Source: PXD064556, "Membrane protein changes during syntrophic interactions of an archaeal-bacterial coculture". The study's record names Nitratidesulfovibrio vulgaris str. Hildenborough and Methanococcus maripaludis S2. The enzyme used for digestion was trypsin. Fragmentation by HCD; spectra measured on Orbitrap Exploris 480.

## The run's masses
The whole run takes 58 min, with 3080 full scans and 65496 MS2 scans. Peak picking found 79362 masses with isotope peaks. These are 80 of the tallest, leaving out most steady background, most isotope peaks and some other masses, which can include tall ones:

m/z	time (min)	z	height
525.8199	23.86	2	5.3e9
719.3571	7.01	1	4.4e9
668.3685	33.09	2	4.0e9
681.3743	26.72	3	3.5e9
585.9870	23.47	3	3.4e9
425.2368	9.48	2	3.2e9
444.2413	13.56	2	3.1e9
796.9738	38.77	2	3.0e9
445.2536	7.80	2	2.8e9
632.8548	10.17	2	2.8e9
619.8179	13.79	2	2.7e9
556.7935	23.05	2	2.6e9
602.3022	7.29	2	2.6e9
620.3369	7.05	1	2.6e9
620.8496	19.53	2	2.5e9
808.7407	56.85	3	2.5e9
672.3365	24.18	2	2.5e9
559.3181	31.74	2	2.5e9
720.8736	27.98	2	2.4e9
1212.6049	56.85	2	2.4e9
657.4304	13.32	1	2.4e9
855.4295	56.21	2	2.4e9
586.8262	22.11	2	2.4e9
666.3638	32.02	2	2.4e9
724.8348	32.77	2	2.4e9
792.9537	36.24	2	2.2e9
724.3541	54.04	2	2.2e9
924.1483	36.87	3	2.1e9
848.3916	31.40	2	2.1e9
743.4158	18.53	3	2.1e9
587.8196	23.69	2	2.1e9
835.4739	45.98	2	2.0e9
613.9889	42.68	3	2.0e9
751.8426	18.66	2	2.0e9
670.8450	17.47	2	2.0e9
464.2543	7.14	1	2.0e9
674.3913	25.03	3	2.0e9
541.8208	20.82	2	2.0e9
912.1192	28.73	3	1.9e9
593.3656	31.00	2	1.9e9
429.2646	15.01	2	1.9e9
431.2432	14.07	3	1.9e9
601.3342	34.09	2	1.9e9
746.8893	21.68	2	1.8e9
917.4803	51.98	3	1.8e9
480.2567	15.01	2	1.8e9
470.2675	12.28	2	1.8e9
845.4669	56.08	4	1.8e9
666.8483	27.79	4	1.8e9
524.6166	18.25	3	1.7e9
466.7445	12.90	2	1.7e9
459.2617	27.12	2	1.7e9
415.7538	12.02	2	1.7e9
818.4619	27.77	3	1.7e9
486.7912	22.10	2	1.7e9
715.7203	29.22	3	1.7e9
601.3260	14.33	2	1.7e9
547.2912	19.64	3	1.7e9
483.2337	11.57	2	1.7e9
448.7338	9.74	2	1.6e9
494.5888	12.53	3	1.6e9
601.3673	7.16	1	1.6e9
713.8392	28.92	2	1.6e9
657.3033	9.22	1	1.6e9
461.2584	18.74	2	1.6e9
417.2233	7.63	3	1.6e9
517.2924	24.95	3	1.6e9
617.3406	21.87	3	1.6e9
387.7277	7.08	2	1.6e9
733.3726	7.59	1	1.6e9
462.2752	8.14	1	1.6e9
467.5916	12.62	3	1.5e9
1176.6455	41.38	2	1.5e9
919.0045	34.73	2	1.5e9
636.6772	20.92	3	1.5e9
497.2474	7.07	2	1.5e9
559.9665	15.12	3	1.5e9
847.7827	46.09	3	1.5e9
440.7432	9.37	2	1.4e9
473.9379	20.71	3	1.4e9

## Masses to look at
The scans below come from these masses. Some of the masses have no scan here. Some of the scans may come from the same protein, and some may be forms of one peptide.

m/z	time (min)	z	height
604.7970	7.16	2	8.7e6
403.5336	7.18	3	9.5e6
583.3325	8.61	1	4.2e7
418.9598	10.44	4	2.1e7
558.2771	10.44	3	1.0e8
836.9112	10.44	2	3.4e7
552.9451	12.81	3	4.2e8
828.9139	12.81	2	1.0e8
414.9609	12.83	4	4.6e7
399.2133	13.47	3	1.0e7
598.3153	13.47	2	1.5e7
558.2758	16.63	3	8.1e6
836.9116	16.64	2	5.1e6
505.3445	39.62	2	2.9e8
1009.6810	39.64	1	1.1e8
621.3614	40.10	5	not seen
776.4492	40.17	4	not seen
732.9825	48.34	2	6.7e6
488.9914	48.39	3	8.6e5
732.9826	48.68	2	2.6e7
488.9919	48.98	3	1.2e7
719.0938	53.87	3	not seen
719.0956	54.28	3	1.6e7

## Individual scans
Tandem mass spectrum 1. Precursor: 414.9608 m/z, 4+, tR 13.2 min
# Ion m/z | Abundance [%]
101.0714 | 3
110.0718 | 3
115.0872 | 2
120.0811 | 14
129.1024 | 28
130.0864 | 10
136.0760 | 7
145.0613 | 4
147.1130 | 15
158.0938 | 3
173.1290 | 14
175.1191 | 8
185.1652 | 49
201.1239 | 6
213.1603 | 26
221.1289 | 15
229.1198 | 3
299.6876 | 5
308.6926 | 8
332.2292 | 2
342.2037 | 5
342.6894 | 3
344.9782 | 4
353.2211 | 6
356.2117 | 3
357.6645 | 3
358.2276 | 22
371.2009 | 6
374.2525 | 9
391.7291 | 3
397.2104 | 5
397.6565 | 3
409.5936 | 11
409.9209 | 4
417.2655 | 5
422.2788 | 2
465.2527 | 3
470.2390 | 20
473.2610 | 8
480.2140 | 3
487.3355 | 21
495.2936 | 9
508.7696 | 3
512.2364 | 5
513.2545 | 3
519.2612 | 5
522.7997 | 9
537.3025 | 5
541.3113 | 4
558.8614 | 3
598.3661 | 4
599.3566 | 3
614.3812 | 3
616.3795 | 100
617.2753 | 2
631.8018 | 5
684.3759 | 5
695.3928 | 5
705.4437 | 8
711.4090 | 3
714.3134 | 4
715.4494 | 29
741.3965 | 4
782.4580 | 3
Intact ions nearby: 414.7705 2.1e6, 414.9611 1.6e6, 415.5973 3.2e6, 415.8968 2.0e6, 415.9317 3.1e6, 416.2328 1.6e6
Top hit: TFTVRPSPGPHSMDK
Estimated probability: 90%
Annotated peaks: y1 +K 147.1130, y4 +SMD 480.2140, y5 +H 617.2753, y6++ +P 357.6645, y13+++ 470.2390, y14+++ +F 519.2612, y1-H2O 129.1024, y1-NH3 130.0864, b6-H2O 684.3759, a2 221.1289, immonium H 110.0718, immonium F 120.0811

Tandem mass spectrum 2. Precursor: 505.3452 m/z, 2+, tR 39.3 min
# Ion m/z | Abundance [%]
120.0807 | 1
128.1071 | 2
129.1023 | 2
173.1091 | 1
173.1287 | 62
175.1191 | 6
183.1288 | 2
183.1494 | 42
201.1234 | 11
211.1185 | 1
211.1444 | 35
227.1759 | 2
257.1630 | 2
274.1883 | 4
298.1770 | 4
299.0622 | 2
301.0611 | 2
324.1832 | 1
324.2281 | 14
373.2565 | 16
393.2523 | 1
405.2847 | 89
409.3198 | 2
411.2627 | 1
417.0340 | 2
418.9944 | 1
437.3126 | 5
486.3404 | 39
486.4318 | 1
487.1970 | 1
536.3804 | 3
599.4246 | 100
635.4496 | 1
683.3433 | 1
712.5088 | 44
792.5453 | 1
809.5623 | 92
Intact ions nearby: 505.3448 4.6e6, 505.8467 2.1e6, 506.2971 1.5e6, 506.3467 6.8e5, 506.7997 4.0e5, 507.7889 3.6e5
Top hit: SLPLLLVVR
Estimated probability: 99%
Annotated peaks: y1 +R 175.1191, y2 +V 274.1883, y3 +V 373.2565, y4 +L 486.3404, y5 +L 599.4246, y6 +L 712.5088, y7 +P 809.5623, y7++ 405.2847, b2 +SL 201.1234, b3 +P 298.1770, b4 +L 411.2627, y2-NH3 257.1630, b4-H2O 393.2523, a2 173.1287, internal-LP-CO 183.1494, internal-LP 211.1444, internal-LL 227.1759, internal-LPL 324.2281, internal-LPLL 437.3126, internal-PLLLV 536.3804, internal-PLLLVV 635.4496

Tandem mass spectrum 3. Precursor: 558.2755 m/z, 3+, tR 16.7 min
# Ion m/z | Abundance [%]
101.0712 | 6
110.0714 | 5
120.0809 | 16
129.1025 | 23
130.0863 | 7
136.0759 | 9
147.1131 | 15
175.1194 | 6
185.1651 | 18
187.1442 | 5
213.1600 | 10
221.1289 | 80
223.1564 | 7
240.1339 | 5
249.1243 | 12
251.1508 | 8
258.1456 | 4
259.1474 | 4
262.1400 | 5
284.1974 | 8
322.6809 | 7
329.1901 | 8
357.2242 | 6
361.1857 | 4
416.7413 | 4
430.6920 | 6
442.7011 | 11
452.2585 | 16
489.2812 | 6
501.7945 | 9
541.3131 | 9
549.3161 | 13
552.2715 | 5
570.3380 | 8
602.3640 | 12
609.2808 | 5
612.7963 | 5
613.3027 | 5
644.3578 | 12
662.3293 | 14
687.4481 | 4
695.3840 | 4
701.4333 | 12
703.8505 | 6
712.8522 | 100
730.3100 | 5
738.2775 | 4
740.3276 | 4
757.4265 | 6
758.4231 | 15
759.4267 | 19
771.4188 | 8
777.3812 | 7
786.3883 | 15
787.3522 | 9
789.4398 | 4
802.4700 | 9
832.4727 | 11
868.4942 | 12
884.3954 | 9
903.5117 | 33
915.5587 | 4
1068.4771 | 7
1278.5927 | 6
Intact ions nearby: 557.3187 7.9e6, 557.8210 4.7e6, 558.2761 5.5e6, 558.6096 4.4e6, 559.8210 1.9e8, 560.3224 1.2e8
Top hit: TFTVRPSPGPHSM(ox)DK
Estimated probability: 99%
Annotated peaks: y1 +K 147.1131, y2 +D 262.1400, y8 884.3954, y8++ 442.7011, y10 +PS 1068.4771, y11++ +R 612.7963, y12++ +V 662.3293, y13++ +T 712.8522, y14++ +F 786.3883, b2 +TF 249.1243, y1-H2O 129.1025, y1-NH3 130.0863, y13-H2O++ 703.8505, y14-H2O++ 777.3812, b7-H2O 771.4188, a2 221.1289, precursor-H2O+++ 552.2715, internal-TVR 357.2242, immonium H 110.0714, immonium F 120.0809, y11++ M+1 613.3027

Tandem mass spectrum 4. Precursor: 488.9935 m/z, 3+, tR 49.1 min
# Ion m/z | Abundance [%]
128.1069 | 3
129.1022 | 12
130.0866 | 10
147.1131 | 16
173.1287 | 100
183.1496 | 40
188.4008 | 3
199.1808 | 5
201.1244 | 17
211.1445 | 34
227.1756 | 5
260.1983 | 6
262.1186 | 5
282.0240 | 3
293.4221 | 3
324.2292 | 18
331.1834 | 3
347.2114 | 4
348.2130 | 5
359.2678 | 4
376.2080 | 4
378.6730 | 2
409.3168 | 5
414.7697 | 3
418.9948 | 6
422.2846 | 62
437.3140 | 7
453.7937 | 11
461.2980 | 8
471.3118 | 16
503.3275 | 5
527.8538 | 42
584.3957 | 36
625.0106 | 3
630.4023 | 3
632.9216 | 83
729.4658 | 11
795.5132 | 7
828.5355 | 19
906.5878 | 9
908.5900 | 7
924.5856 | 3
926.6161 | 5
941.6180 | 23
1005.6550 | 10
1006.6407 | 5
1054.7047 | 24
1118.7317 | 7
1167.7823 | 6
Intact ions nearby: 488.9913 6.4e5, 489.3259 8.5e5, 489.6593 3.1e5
Compared with scan 2, this peptide measures about 455.28 Da heavier. Shared peaks include scan 2's b2. Shifted by that mass: that scan's y1 to 630.4023 (y5 here), y2 to 729.4658 (y6 here), y3 to 828.5355 (y7 here), y4 to 941.6180 (y8 here), y5 to 1054.7047 (y9 here).
Top hit: SLPLLLVVRDVLK
Estimated probability: 99%
Annotated peaks: y1 +K 147.1131, y2 +L 260.1983, y3 +V 359.2678, y5 +RD 630.4023, y6 +V 729.4658, y7 +V 828.5355, y7++ 414.7697, y8 +L 941.6180, y8++ 471.3118, y9 +L 1054.7047, y9++ 527.8538, y10 +L 1167.7823, y10++ 584.3957, y11++ +P 632.9216, y11+++ 422.2846, b2 +SL 201.1244, y1-H2O 129.1022, y1-NH3 130.0866, y8-NH3 924.5856, a2 173.1287, internal-LP-CO 183.1496, internal-LL-CO 199.1808, internal-LP 211.1445, internal-LL 227.1756, internal-LPL 324.2292, internal-LPLL 437.3140

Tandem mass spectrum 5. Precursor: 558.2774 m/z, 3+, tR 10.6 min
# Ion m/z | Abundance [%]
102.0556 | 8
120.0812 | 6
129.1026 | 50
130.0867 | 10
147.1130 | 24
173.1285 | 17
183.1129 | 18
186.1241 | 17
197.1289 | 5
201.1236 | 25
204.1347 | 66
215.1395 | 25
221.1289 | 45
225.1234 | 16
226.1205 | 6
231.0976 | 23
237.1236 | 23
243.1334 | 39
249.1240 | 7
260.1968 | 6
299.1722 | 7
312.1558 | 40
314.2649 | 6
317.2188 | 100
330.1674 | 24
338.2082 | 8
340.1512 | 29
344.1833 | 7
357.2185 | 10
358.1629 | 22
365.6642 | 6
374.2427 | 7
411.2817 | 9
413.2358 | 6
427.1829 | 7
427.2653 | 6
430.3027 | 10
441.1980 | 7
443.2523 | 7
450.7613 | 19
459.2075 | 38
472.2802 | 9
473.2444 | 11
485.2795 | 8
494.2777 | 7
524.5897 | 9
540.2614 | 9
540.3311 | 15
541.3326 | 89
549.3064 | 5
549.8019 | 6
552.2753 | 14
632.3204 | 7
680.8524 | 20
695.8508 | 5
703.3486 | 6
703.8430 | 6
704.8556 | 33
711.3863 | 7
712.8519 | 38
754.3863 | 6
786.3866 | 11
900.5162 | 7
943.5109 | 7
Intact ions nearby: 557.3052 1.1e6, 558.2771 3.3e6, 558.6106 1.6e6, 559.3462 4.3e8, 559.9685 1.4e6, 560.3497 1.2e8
The same precursor as scan 3, but 6 min earlier. Shared peaks include that scan's b2, y1, y13++ and y14++.
Top hit: TFTVRPSPGPHSM(ox)DK
Estimated probability: 90%
Annotated peaks: y1 +K 147.1130, y6++ 365.6642, y13++ 712.8519, y14++ +F 786.3866, y14+++ 524.5897, b2 +TF 249.1240, y1-H2O 129.1026, y1-NH3 130.0867, y13-CH4SO++ 680.8524, y13-H2O++ 703.8430, y14-CH4SO++ 754.3863, a2 221.1289, precursor-H2O+++ 552.2753, immonium F 120.0812

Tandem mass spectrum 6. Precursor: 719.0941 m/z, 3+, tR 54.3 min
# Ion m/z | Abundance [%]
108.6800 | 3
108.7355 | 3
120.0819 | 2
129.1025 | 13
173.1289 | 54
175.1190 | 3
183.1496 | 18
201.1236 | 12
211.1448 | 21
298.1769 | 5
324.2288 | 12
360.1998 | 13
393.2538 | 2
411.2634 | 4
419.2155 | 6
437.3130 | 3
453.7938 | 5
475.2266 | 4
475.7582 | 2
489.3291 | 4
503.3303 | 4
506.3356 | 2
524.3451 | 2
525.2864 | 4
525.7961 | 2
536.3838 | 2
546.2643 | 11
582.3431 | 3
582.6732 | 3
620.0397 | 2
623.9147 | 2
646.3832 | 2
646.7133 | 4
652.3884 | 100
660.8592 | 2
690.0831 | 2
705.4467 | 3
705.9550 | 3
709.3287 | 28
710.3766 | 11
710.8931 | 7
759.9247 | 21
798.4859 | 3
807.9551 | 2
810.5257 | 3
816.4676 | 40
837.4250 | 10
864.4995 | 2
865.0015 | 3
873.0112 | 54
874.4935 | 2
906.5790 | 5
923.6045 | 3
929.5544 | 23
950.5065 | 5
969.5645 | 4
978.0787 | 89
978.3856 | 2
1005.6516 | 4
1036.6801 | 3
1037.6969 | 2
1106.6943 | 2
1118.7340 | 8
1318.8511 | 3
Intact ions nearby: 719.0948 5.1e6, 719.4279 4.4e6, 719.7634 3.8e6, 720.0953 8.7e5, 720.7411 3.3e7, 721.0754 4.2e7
Compared with scan 4, the neutral mass is about 690.30 Da heavier. Recurring here: that scan's b2. Moved by the same mass, divided by the ion's charge: scan 4's y1 to 837.4250 (y7 here), y2 to 950.5065 (y8 here), y7++ to 759.9247 (y13++ here), y8++ to 816.4676 (y14++ here), y9++ to 873.0112 (y15++ here).
Top hit: SLPLLLVVRDVLKYADNAR
Estimated probability: 99%
Annotated peaks: y1 +R 175.1190, y3 +NA 360.1998, y4 +D 475.2266, y5 +A 546.2643, y6 +Y 709.3287, y7 +K 837.4250, y7++ 419.2155, y8 +L 950.5065, y8++ 475.7582, y9++ +V 525.2864, y11++ +RD 660.8592, y13++ +VV 759.9247, y14++ +L 816.4676, y15++ +L 873.0112, y16++ +L 929.5544, y16+++ 620.0397, y17++ +P 978.0787, y17+++ 652.3884, y18+++ +L 690.0831, b2 +SL 201.1236, b3 +P 298.1769, b4 +L 411.2634, b5 +L 524.3451, b10 1106.6943, b12 +VL 1318.8511, y14-NH3++ 807.9551, y15-NH3++ 864.4995, y17-NH3++ 969.5645, b4-H2O 393.2538, b5-H2O 506.3356, a2 173.1289, internal-LP-CO 183.1496, internal-LP 211.1448, internal-LPL 324.2288, internal-LPLL 437.3130, internal-PLLLV 536.3838, y15-NH3++ M+1 865.0015

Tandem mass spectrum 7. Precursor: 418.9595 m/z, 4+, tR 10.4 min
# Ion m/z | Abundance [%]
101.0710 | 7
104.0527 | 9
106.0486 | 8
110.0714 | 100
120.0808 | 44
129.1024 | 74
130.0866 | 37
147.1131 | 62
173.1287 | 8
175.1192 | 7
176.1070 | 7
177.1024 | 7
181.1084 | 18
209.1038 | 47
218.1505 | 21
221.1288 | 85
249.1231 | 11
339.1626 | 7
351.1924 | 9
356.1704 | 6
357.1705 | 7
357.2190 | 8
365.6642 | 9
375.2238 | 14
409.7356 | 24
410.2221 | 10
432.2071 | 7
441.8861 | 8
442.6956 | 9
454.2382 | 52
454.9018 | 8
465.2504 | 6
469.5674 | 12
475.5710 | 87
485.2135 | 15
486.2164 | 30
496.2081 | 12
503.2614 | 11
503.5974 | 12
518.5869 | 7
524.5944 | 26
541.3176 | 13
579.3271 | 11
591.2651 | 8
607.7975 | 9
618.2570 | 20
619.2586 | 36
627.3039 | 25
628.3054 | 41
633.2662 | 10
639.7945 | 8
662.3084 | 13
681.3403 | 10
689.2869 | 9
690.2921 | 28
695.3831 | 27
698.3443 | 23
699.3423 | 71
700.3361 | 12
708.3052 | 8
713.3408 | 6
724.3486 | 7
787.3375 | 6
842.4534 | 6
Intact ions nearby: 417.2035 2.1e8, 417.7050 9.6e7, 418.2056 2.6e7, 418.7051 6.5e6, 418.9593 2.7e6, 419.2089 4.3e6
Same neutral mass as scan 5, at another charge and at about the same time. Shared peaks include that scan's b2, y1, y6++ and y14+++.
Top hit: TFTVRPSPGPHSM(ox)DK
Estimated probability: 99%
Annotated peaks: y1 +K 147.1131, y4 +SM(ox)D 496.2081, y5 +H 633.2662, y6++ +P 365.6642, y7 +G 787.3375, y8++ +P 442.6956, y9++ +S 486.2164, y12+++ +VRP 441.8861, y13+++ +T 475.5710, y14+++ +F 524.5944, b2 +TF 249.1231, y1-H2O 129.1024, y1-NH3 130.0866, y4-CH4SO 432.2071, a2 221.1288, immonium M 104.0527, immonium H 110.0714, immonium F 120.0808

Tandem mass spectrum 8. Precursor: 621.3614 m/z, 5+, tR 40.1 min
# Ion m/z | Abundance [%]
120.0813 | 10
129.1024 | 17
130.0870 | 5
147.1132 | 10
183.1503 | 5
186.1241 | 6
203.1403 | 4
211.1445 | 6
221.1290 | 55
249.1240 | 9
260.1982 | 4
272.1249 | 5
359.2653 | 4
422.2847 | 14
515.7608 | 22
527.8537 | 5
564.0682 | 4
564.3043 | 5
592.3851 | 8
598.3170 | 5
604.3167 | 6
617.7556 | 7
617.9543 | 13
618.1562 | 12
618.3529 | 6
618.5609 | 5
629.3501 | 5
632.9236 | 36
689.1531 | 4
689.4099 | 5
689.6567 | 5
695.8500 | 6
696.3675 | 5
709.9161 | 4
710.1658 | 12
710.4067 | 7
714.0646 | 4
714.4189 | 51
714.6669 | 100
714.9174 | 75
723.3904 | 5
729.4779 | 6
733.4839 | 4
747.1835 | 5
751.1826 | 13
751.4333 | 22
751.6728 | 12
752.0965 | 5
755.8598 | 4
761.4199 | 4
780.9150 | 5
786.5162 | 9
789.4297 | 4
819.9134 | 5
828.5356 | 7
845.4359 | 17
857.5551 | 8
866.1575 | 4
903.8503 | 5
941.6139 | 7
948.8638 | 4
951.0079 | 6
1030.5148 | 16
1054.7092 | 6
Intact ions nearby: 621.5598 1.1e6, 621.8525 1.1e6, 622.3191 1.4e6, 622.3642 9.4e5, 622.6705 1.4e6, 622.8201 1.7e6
Compared with scan 4, the neutral mass is about 1637.81 Da heavier. Shared peaks include scan 4's y2, y3, y7, y8, y9, y9++, y11++ and y11+++.
Top hit: TFTVRPSPGPHSMDKSLPLLLVVRDVLK
Estimated probability: 90%
Annotated peaks: y1 +K 147.1132, y2 +L 260.1982, y3 +V 359.2653, y7 828.5356, y8 +L 941.6139, y9 +L 1054.7092, y9++ 527.8537, y11++ +PL 632.9236, y11+++ 422.2847, b2 +TF 249.1240, b7 789.4297, b14++ 755.8598, b15++ +K 819.9134, y1-H2O 129.1024, y1-NH3 130.0870, a2 221.1290, precursor-H2O^5 617.7556, precursor-NH3^5 617.9543, immonium F 120.0813, precursor-NH3^5 M+1 618.1562, precursor-NH3^5 M+2 618.3529

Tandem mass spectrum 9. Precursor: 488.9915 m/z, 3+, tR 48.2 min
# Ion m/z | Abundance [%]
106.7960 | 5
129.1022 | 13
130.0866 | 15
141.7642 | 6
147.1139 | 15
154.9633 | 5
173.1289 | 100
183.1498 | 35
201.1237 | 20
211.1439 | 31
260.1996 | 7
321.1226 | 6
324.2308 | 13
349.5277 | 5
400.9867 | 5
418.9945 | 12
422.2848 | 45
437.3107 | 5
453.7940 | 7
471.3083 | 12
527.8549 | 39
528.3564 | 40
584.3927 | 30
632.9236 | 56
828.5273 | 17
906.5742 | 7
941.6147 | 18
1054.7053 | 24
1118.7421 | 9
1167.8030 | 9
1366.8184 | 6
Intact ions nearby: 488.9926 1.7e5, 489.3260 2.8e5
The same precursor as scan 4. Recurring here: scan 4's y8, y8++, y9, y9++, y10, y10++, y11++ and y11+++.
Top hit: SLPLLLVVRDVLK
Estimated probability: 99%
Annotated peaks: y1 +K 147.1139, y2 +L 260.1996, y7 828.5273, y8 +L 941.6147, y8++ 471.3083, y9 +L 1054.7053, y9++ 527.8549, y10 +L 1167.8030, y10++ 584.3927, y11++ +P 632.9236, y11+++ 422.2848, b2 +SL 201.1237, y1-H2O 129.1022, y1-NH3 130.0866, a2 173.1289, internal-LP-CO 183.1498, internal-LP 211.1439, internal-LPL 324.2308, internal-LPLL 437.3107, y9++ M+1 528.3564

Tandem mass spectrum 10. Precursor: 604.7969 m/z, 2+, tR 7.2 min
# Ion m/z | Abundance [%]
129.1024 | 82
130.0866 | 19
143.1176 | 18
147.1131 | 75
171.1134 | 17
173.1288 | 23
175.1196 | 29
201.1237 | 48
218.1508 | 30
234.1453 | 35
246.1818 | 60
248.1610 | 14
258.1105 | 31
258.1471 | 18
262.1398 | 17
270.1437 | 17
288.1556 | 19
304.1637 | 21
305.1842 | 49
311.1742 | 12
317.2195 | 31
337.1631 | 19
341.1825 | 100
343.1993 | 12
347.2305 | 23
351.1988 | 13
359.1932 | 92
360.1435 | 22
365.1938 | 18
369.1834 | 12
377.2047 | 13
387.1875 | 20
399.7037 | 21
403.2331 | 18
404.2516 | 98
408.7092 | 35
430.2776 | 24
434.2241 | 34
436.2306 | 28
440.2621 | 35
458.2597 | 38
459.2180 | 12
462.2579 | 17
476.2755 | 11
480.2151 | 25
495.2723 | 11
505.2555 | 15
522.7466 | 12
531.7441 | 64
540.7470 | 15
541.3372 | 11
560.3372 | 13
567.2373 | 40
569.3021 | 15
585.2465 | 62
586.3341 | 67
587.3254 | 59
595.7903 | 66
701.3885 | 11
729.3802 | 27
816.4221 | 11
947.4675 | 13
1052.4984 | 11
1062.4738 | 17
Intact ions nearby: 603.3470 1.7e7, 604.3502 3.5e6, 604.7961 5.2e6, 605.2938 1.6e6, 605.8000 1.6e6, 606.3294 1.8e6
Top hit: RPSPGPHSMDK
Estimated probability: 99%
Annotated peaks: y1 +K 147.1131, y2 +D 262.1398, y4 +SM 480.2151, y10 1052.4984, b5 495.2723, b7 +PH 729.3802, b7++ 365.1938, b8 +S 816.4221, b8++ 408.7092, b9 +M 947.4675, b10 +D 1062.4738, b10++ 531.7441, y1-H2O 129.1024, y1-NH3 130.0866, b6-NH3++ 288.1556, b8-H2O++ 399.7037, b10-H2O++ 522.7466, a7 701.3885, precursor-H2O++ 595.7903

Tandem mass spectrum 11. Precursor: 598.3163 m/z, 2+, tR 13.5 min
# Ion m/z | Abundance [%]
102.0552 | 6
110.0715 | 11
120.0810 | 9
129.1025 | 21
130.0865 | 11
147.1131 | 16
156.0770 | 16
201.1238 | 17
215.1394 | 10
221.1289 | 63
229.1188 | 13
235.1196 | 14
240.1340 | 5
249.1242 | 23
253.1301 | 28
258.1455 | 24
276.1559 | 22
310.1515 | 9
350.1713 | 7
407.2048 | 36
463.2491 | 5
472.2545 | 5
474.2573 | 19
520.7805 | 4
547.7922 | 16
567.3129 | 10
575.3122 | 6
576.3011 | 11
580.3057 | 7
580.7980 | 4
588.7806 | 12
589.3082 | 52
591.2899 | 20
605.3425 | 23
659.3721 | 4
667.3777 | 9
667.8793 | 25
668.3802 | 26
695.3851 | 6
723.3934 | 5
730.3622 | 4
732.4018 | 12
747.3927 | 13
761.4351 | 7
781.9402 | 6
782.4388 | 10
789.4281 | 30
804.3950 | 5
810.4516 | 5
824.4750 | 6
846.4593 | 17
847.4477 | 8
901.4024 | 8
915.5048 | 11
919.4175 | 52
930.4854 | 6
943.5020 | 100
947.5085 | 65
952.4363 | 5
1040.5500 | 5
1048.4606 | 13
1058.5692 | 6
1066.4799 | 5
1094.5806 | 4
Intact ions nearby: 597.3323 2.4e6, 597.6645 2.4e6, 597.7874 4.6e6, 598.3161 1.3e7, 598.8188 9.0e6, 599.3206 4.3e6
Relative to scan 3, the neutral mass is about 477.19 Da lighter. The peaks in common include scan 3's b2. Moved by the same mass, divided by the ion's charge: scan 3's y8 to 407.2048 (y4 here), y10 to 591.2899 (y6 here), y13++ to 474.2573 (y9++ here), y14++ to 547.7922 (y10++ here).
Top hit: TFTVRPSPGPH
Estimated probability: 99%
Annotated peaks: y1 +H 156.0770, y2 +P 253.1301, y3 +G 310.1515, y4 +P 407.2048, y6 +PS 591.2899, y7 +R 747.3927, y8 +V 846.4593, y9 +T 947.5085, y9++ 474.2573, y10 +F 1094.5806, y10++ 547.7922, b2 +TF 249.1242, b3 +T 350.1713, b5 +VR 605.3425, b7 +PS 789.4281, b9 +PG 943.5020, b9++ 472.2545, b10 +P 1040.5500, b10++ 520.7805, y2-H2O 235.1196, y7-NH3 730.3622, y9-NH3 930.4854, b9-H2O++ 463.2491, a2 221.1289, a7 761.4351, a9 915.5048, precursor-H2O++ 589.3082, internal-TV 201.1238, immonium H 110.0715, immonium F 120.0810

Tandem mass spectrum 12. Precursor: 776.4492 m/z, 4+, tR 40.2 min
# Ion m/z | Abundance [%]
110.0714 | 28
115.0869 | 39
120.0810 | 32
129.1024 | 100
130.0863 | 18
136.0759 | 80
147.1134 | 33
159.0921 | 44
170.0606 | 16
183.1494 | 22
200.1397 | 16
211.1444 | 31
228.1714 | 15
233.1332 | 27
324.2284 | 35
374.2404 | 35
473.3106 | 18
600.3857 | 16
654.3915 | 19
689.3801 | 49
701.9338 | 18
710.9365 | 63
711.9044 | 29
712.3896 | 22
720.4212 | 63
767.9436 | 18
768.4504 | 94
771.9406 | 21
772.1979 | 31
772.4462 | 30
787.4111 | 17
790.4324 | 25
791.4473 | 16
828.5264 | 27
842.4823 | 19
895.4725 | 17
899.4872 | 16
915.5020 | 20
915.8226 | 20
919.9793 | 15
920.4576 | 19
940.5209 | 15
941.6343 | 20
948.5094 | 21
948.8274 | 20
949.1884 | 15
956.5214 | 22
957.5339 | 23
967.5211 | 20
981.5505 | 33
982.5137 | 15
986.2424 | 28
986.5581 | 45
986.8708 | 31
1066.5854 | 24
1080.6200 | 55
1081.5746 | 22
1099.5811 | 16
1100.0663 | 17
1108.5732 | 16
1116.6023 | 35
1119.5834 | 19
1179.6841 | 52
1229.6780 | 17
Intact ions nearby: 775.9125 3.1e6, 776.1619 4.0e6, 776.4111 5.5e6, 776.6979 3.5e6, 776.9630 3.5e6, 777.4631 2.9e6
Top hit: TFTVRPSPGPHSMDKSLPLLLVVRDVLK
Estimated probability: 90%
Annotated peaks: y1 +K 147.1134, y7 828.5264, y19++ 1080.6200, b17++ 919.9793, b20++ +PLL 1081.5746, b25+++ 915.5020, b26+++ +V 948.5094, y1-H2O 129.1024, y1-NH3 130.0863, precursor-H2O++++ 771.9406, precursor-NH3++++ 772.1979, immonium H 110.0714, immonium F 120.0810, precursor-NH3++++ M+1 772.4462

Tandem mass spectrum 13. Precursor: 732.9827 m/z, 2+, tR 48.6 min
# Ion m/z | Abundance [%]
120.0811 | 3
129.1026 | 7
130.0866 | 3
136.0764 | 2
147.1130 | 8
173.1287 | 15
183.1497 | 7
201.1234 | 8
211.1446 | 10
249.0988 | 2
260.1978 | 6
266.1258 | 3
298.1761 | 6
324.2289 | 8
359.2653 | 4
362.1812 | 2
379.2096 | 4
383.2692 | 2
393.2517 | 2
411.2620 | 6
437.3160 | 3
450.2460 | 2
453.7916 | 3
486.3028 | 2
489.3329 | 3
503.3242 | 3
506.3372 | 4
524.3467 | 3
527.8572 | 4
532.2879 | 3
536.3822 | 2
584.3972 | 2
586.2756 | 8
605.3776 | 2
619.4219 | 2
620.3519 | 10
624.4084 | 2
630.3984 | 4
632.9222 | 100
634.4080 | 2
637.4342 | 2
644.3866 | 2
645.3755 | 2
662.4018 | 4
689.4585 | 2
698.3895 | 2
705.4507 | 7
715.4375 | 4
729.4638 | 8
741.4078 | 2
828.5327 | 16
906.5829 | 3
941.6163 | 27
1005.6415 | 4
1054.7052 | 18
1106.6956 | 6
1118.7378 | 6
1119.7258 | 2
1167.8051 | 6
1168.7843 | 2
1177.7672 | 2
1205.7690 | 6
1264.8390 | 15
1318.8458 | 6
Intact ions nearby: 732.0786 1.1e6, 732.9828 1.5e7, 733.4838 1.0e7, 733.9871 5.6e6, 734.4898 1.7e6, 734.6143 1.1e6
The same neutral mass as scan 9, in a different charge state and at about the same time. The peaks in common include scan 9's y1, y2, y7, y8, y9, y9++, y10++ and y11++.
Top hit: SLPLLLVVRDVLK
Estimated probability: 99%
Annotated peaks: y1 +K 147.1130, y2 +L 260.1978, y3 +V 359.2653, y5 +RD 630.3984, y6 +V 729.4638, y7 +V 828.5327, y8 +L 941.6163, y9 +L 1054.7052, y9++ 527.8572, y10++ +L 584.3972, y11 +P 1264.8390, y11++ 632.9222, y12++ +L 689.4585, b2 +SL 201.1234, b3 +P 298.1761, b4 +L 411.2620, b5 +L 524.3467, b6 +L 637.4342, b10 1106.6956, b11 +V 1205.7690, b12 +L 1318.8458, y1-H2O 129.1026, y1-NH3 130.0866, y11-NH3++ 624.4084, b4-H2O 393.2517, b5-H2O 506.3372, b6-H2O 619.4219, a2 173.1287, a4 383.2692, a11 1177.7672, internal-LP-CO 183.1497, internal-LP 211.1446, internal-LPL 324.2289, internal-LPLL 437.3160, internal-PLLLV 536.3822

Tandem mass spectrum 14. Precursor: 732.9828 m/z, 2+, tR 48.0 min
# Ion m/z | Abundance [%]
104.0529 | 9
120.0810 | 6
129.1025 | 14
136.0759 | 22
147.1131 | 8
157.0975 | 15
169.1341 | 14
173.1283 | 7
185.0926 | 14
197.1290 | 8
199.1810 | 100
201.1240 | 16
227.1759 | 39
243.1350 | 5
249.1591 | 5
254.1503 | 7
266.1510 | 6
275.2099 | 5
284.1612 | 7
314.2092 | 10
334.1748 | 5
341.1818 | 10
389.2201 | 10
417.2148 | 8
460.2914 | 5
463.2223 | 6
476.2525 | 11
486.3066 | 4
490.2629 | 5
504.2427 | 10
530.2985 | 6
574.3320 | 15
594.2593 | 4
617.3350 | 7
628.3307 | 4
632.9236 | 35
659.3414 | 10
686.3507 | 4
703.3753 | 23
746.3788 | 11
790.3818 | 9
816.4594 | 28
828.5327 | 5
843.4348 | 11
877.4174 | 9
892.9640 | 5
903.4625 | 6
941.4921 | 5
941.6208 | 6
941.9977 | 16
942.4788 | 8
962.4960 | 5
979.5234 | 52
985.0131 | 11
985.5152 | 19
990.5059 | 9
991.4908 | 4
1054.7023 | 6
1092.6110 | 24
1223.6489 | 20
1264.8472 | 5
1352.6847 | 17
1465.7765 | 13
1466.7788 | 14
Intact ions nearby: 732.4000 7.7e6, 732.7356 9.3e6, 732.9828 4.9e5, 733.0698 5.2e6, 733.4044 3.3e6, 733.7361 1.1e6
Same precursor as scan 13. Shared peaks include that scan's b2, y1, y7, y8, y9, y11 and y11++.
Top hit: SLPLLLVVRDVLK
Estimated probability: 90%
Annotated peaks: y1 +K 147.1131, y7 828.5327, y8 +L 941.6208, y9 +L 1054.7023, y11 +PL 1264.8472, y11++ 632.9236, b2 +SL 201.1240, y1-H2O 129.1025, a2 173.1283

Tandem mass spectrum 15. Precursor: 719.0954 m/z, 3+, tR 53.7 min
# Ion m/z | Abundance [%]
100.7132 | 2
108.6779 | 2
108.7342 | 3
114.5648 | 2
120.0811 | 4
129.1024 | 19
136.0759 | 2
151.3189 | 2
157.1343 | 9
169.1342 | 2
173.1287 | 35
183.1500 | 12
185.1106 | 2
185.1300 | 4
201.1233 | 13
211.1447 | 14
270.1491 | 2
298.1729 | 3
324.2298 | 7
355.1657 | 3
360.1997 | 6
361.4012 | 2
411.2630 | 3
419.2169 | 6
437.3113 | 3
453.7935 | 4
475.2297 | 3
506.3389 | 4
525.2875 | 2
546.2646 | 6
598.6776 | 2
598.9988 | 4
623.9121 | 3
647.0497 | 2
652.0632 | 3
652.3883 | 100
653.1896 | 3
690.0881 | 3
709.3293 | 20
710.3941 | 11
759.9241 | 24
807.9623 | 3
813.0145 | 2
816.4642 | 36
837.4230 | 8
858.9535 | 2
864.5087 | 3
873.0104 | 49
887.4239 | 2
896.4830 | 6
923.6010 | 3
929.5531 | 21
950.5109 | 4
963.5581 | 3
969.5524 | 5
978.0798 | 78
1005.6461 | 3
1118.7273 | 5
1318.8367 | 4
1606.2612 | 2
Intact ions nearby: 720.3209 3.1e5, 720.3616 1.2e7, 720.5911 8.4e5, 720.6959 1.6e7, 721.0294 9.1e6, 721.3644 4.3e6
Same precursor as scan 6. Recurring here: that scan's y8, y9++, y13++, y14++, y15++, y16++, y17++ and y17+++.
Top hit: SLPLLLVVRDVLKYADNAR
Estimated probability: 99%
Annotated peaks: y3 +NAR 360.1997, y4 +D 475.2297, y5 +A 546.2646, y6 +Y 709.3293, y6++ 355.1657, y7 +K 837.4230, y7++ 419.2169, y8 +L 950.5109, y9++ +V 525.2875, y12++ +VRD 710.3941, y13++ +V 759.9241, y14++ +L 816.4642, y15++ +L 873.0104, y16++ +L 929.5531, y17++ +P 978.0798, y17+++ 652.3883, b2 +SL 201.1233, b3 +P 298.1729, b4 +L 411.2630, b12 1318.8367, y14-NH3++ 807.9623, y15-NH3++ 864.5087, y17-NH3++ 969.5524, b5-H2O 506.3389, a2 173.1287, internal-LP-CO 183.1500, internal-LP 211.1447, internal-LPL 324.2298, internal-LPLL 437.3113, immonium Y 136.0759

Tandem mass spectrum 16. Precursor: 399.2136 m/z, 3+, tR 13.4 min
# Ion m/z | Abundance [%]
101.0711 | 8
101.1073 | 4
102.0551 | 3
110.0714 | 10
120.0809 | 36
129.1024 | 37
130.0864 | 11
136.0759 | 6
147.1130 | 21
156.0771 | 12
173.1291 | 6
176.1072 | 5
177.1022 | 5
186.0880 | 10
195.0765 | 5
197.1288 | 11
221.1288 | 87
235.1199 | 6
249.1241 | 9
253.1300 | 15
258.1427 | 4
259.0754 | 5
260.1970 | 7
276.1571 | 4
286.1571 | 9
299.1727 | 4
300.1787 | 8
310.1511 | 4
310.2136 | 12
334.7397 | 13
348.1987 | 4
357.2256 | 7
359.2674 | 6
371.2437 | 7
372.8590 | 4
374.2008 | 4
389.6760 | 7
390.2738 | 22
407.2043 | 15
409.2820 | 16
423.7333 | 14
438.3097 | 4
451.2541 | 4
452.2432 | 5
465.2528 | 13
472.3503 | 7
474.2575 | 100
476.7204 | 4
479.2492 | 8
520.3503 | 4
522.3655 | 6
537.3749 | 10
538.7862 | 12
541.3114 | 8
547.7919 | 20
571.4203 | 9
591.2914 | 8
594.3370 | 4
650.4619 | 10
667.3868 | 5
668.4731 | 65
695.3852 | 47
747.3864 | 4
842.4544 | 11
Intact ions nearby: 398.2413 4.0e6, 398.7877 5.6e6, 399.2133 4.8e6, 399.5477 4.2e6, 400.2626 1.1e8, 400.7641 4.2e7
The same neutral mass as scan 11, in a different charge state and at about the same time. Shared peaks include scan 11's y1, y2, y3, y4, y6, y7, y9++ and y10++.
Top hit: TFTVRPSPGPH
Estimated probability: 99%
Annotated peaks: y1 +H 156.0771, y2 +P 253.1300, y3 +G 310.1511, y4 +P 407.2043, y6 +PS 591.2914, y7 +R 747.3864, y7++ 374.2008, y8++ +V 423.7333, y9++ +T 474.2575, y10++ +F 547.7919, b2 +TF 249.1241, y2-H2O 235.1199, y9-H2O++ 465.2528, y10-H2O++ 538.7862, a2 221.1288, internal-TVR 357.2256, immonium H 110.0714, immonium F 120.0809

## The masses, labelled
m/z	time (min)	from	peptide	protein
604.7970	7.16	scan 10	RPSPGPHSMDK	rps4e
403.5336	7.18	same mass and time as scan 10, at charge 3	RPSPGPHSMDK	rps4e
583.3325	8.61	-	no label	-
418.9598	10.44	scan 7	TFTVRPSPGPHSM(ox)DK	rps4e
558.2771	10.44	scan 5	TFTVRPSPGPHSM(ox)DK	rps4e
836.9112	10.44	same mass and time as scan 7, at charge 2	TFTVRPSPGPHSM(ox)DK	rps4e
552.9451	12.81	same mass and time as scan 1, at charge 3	TFTVRPSPGPHSMDK	rps4e
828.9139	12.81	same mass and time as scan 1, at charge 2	TFTVRPSPGPHSMDK	rps4e
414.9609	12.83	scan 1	TFTVRPSPGPHSMDK	rps4e
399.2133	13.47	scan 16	TFTVRPSPGPH	rps4e
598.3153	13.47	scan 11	TFTVRPSPGPH	rps4e
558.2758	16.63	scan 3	TFTVRPSPGPHSM(ox)DK	rps4e
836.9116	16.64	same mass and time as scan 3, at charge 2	TFTVRPSPGPHSM(ox)DK	rps4e
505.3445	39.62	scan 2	SLPLLLVVR	rps4e
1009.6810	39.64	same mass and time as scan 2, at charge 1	SLPLLLVVR	rps4e
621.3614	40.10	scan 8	TFTVRPSPGPHSMDKSLPLLLVVRDVLK	rps4e
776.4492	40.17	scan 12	TFTVRPSPGPHSMDKSLPLLLVVRDVLK	rps4e
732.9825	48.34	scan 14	SLPLLLVVRDVLK	rps4e
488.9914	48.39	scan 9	SLPLLLVVRDVLK	rps4e
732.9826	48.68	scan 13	SLPLLLVVRDVLK	rps4e
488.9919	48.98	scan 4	SLPLLLVVRDVLK	rps4e
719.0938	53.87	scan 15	SLPLLLVVRDVLKYADNAR	rps4e
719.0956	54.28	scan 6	SLPLLLVVRDVLKYADNAR	rps4e

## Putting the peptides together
- Scans 1, 2, 3, 4, 5, 6, 7, 8, 9, 10, 11, 12, 13, 14, 15 and 16: 7 peptides of Small ribosomal subunit protein eS4 (rps4e, P62428). These scans cover residues 27-60 of its 244 residues.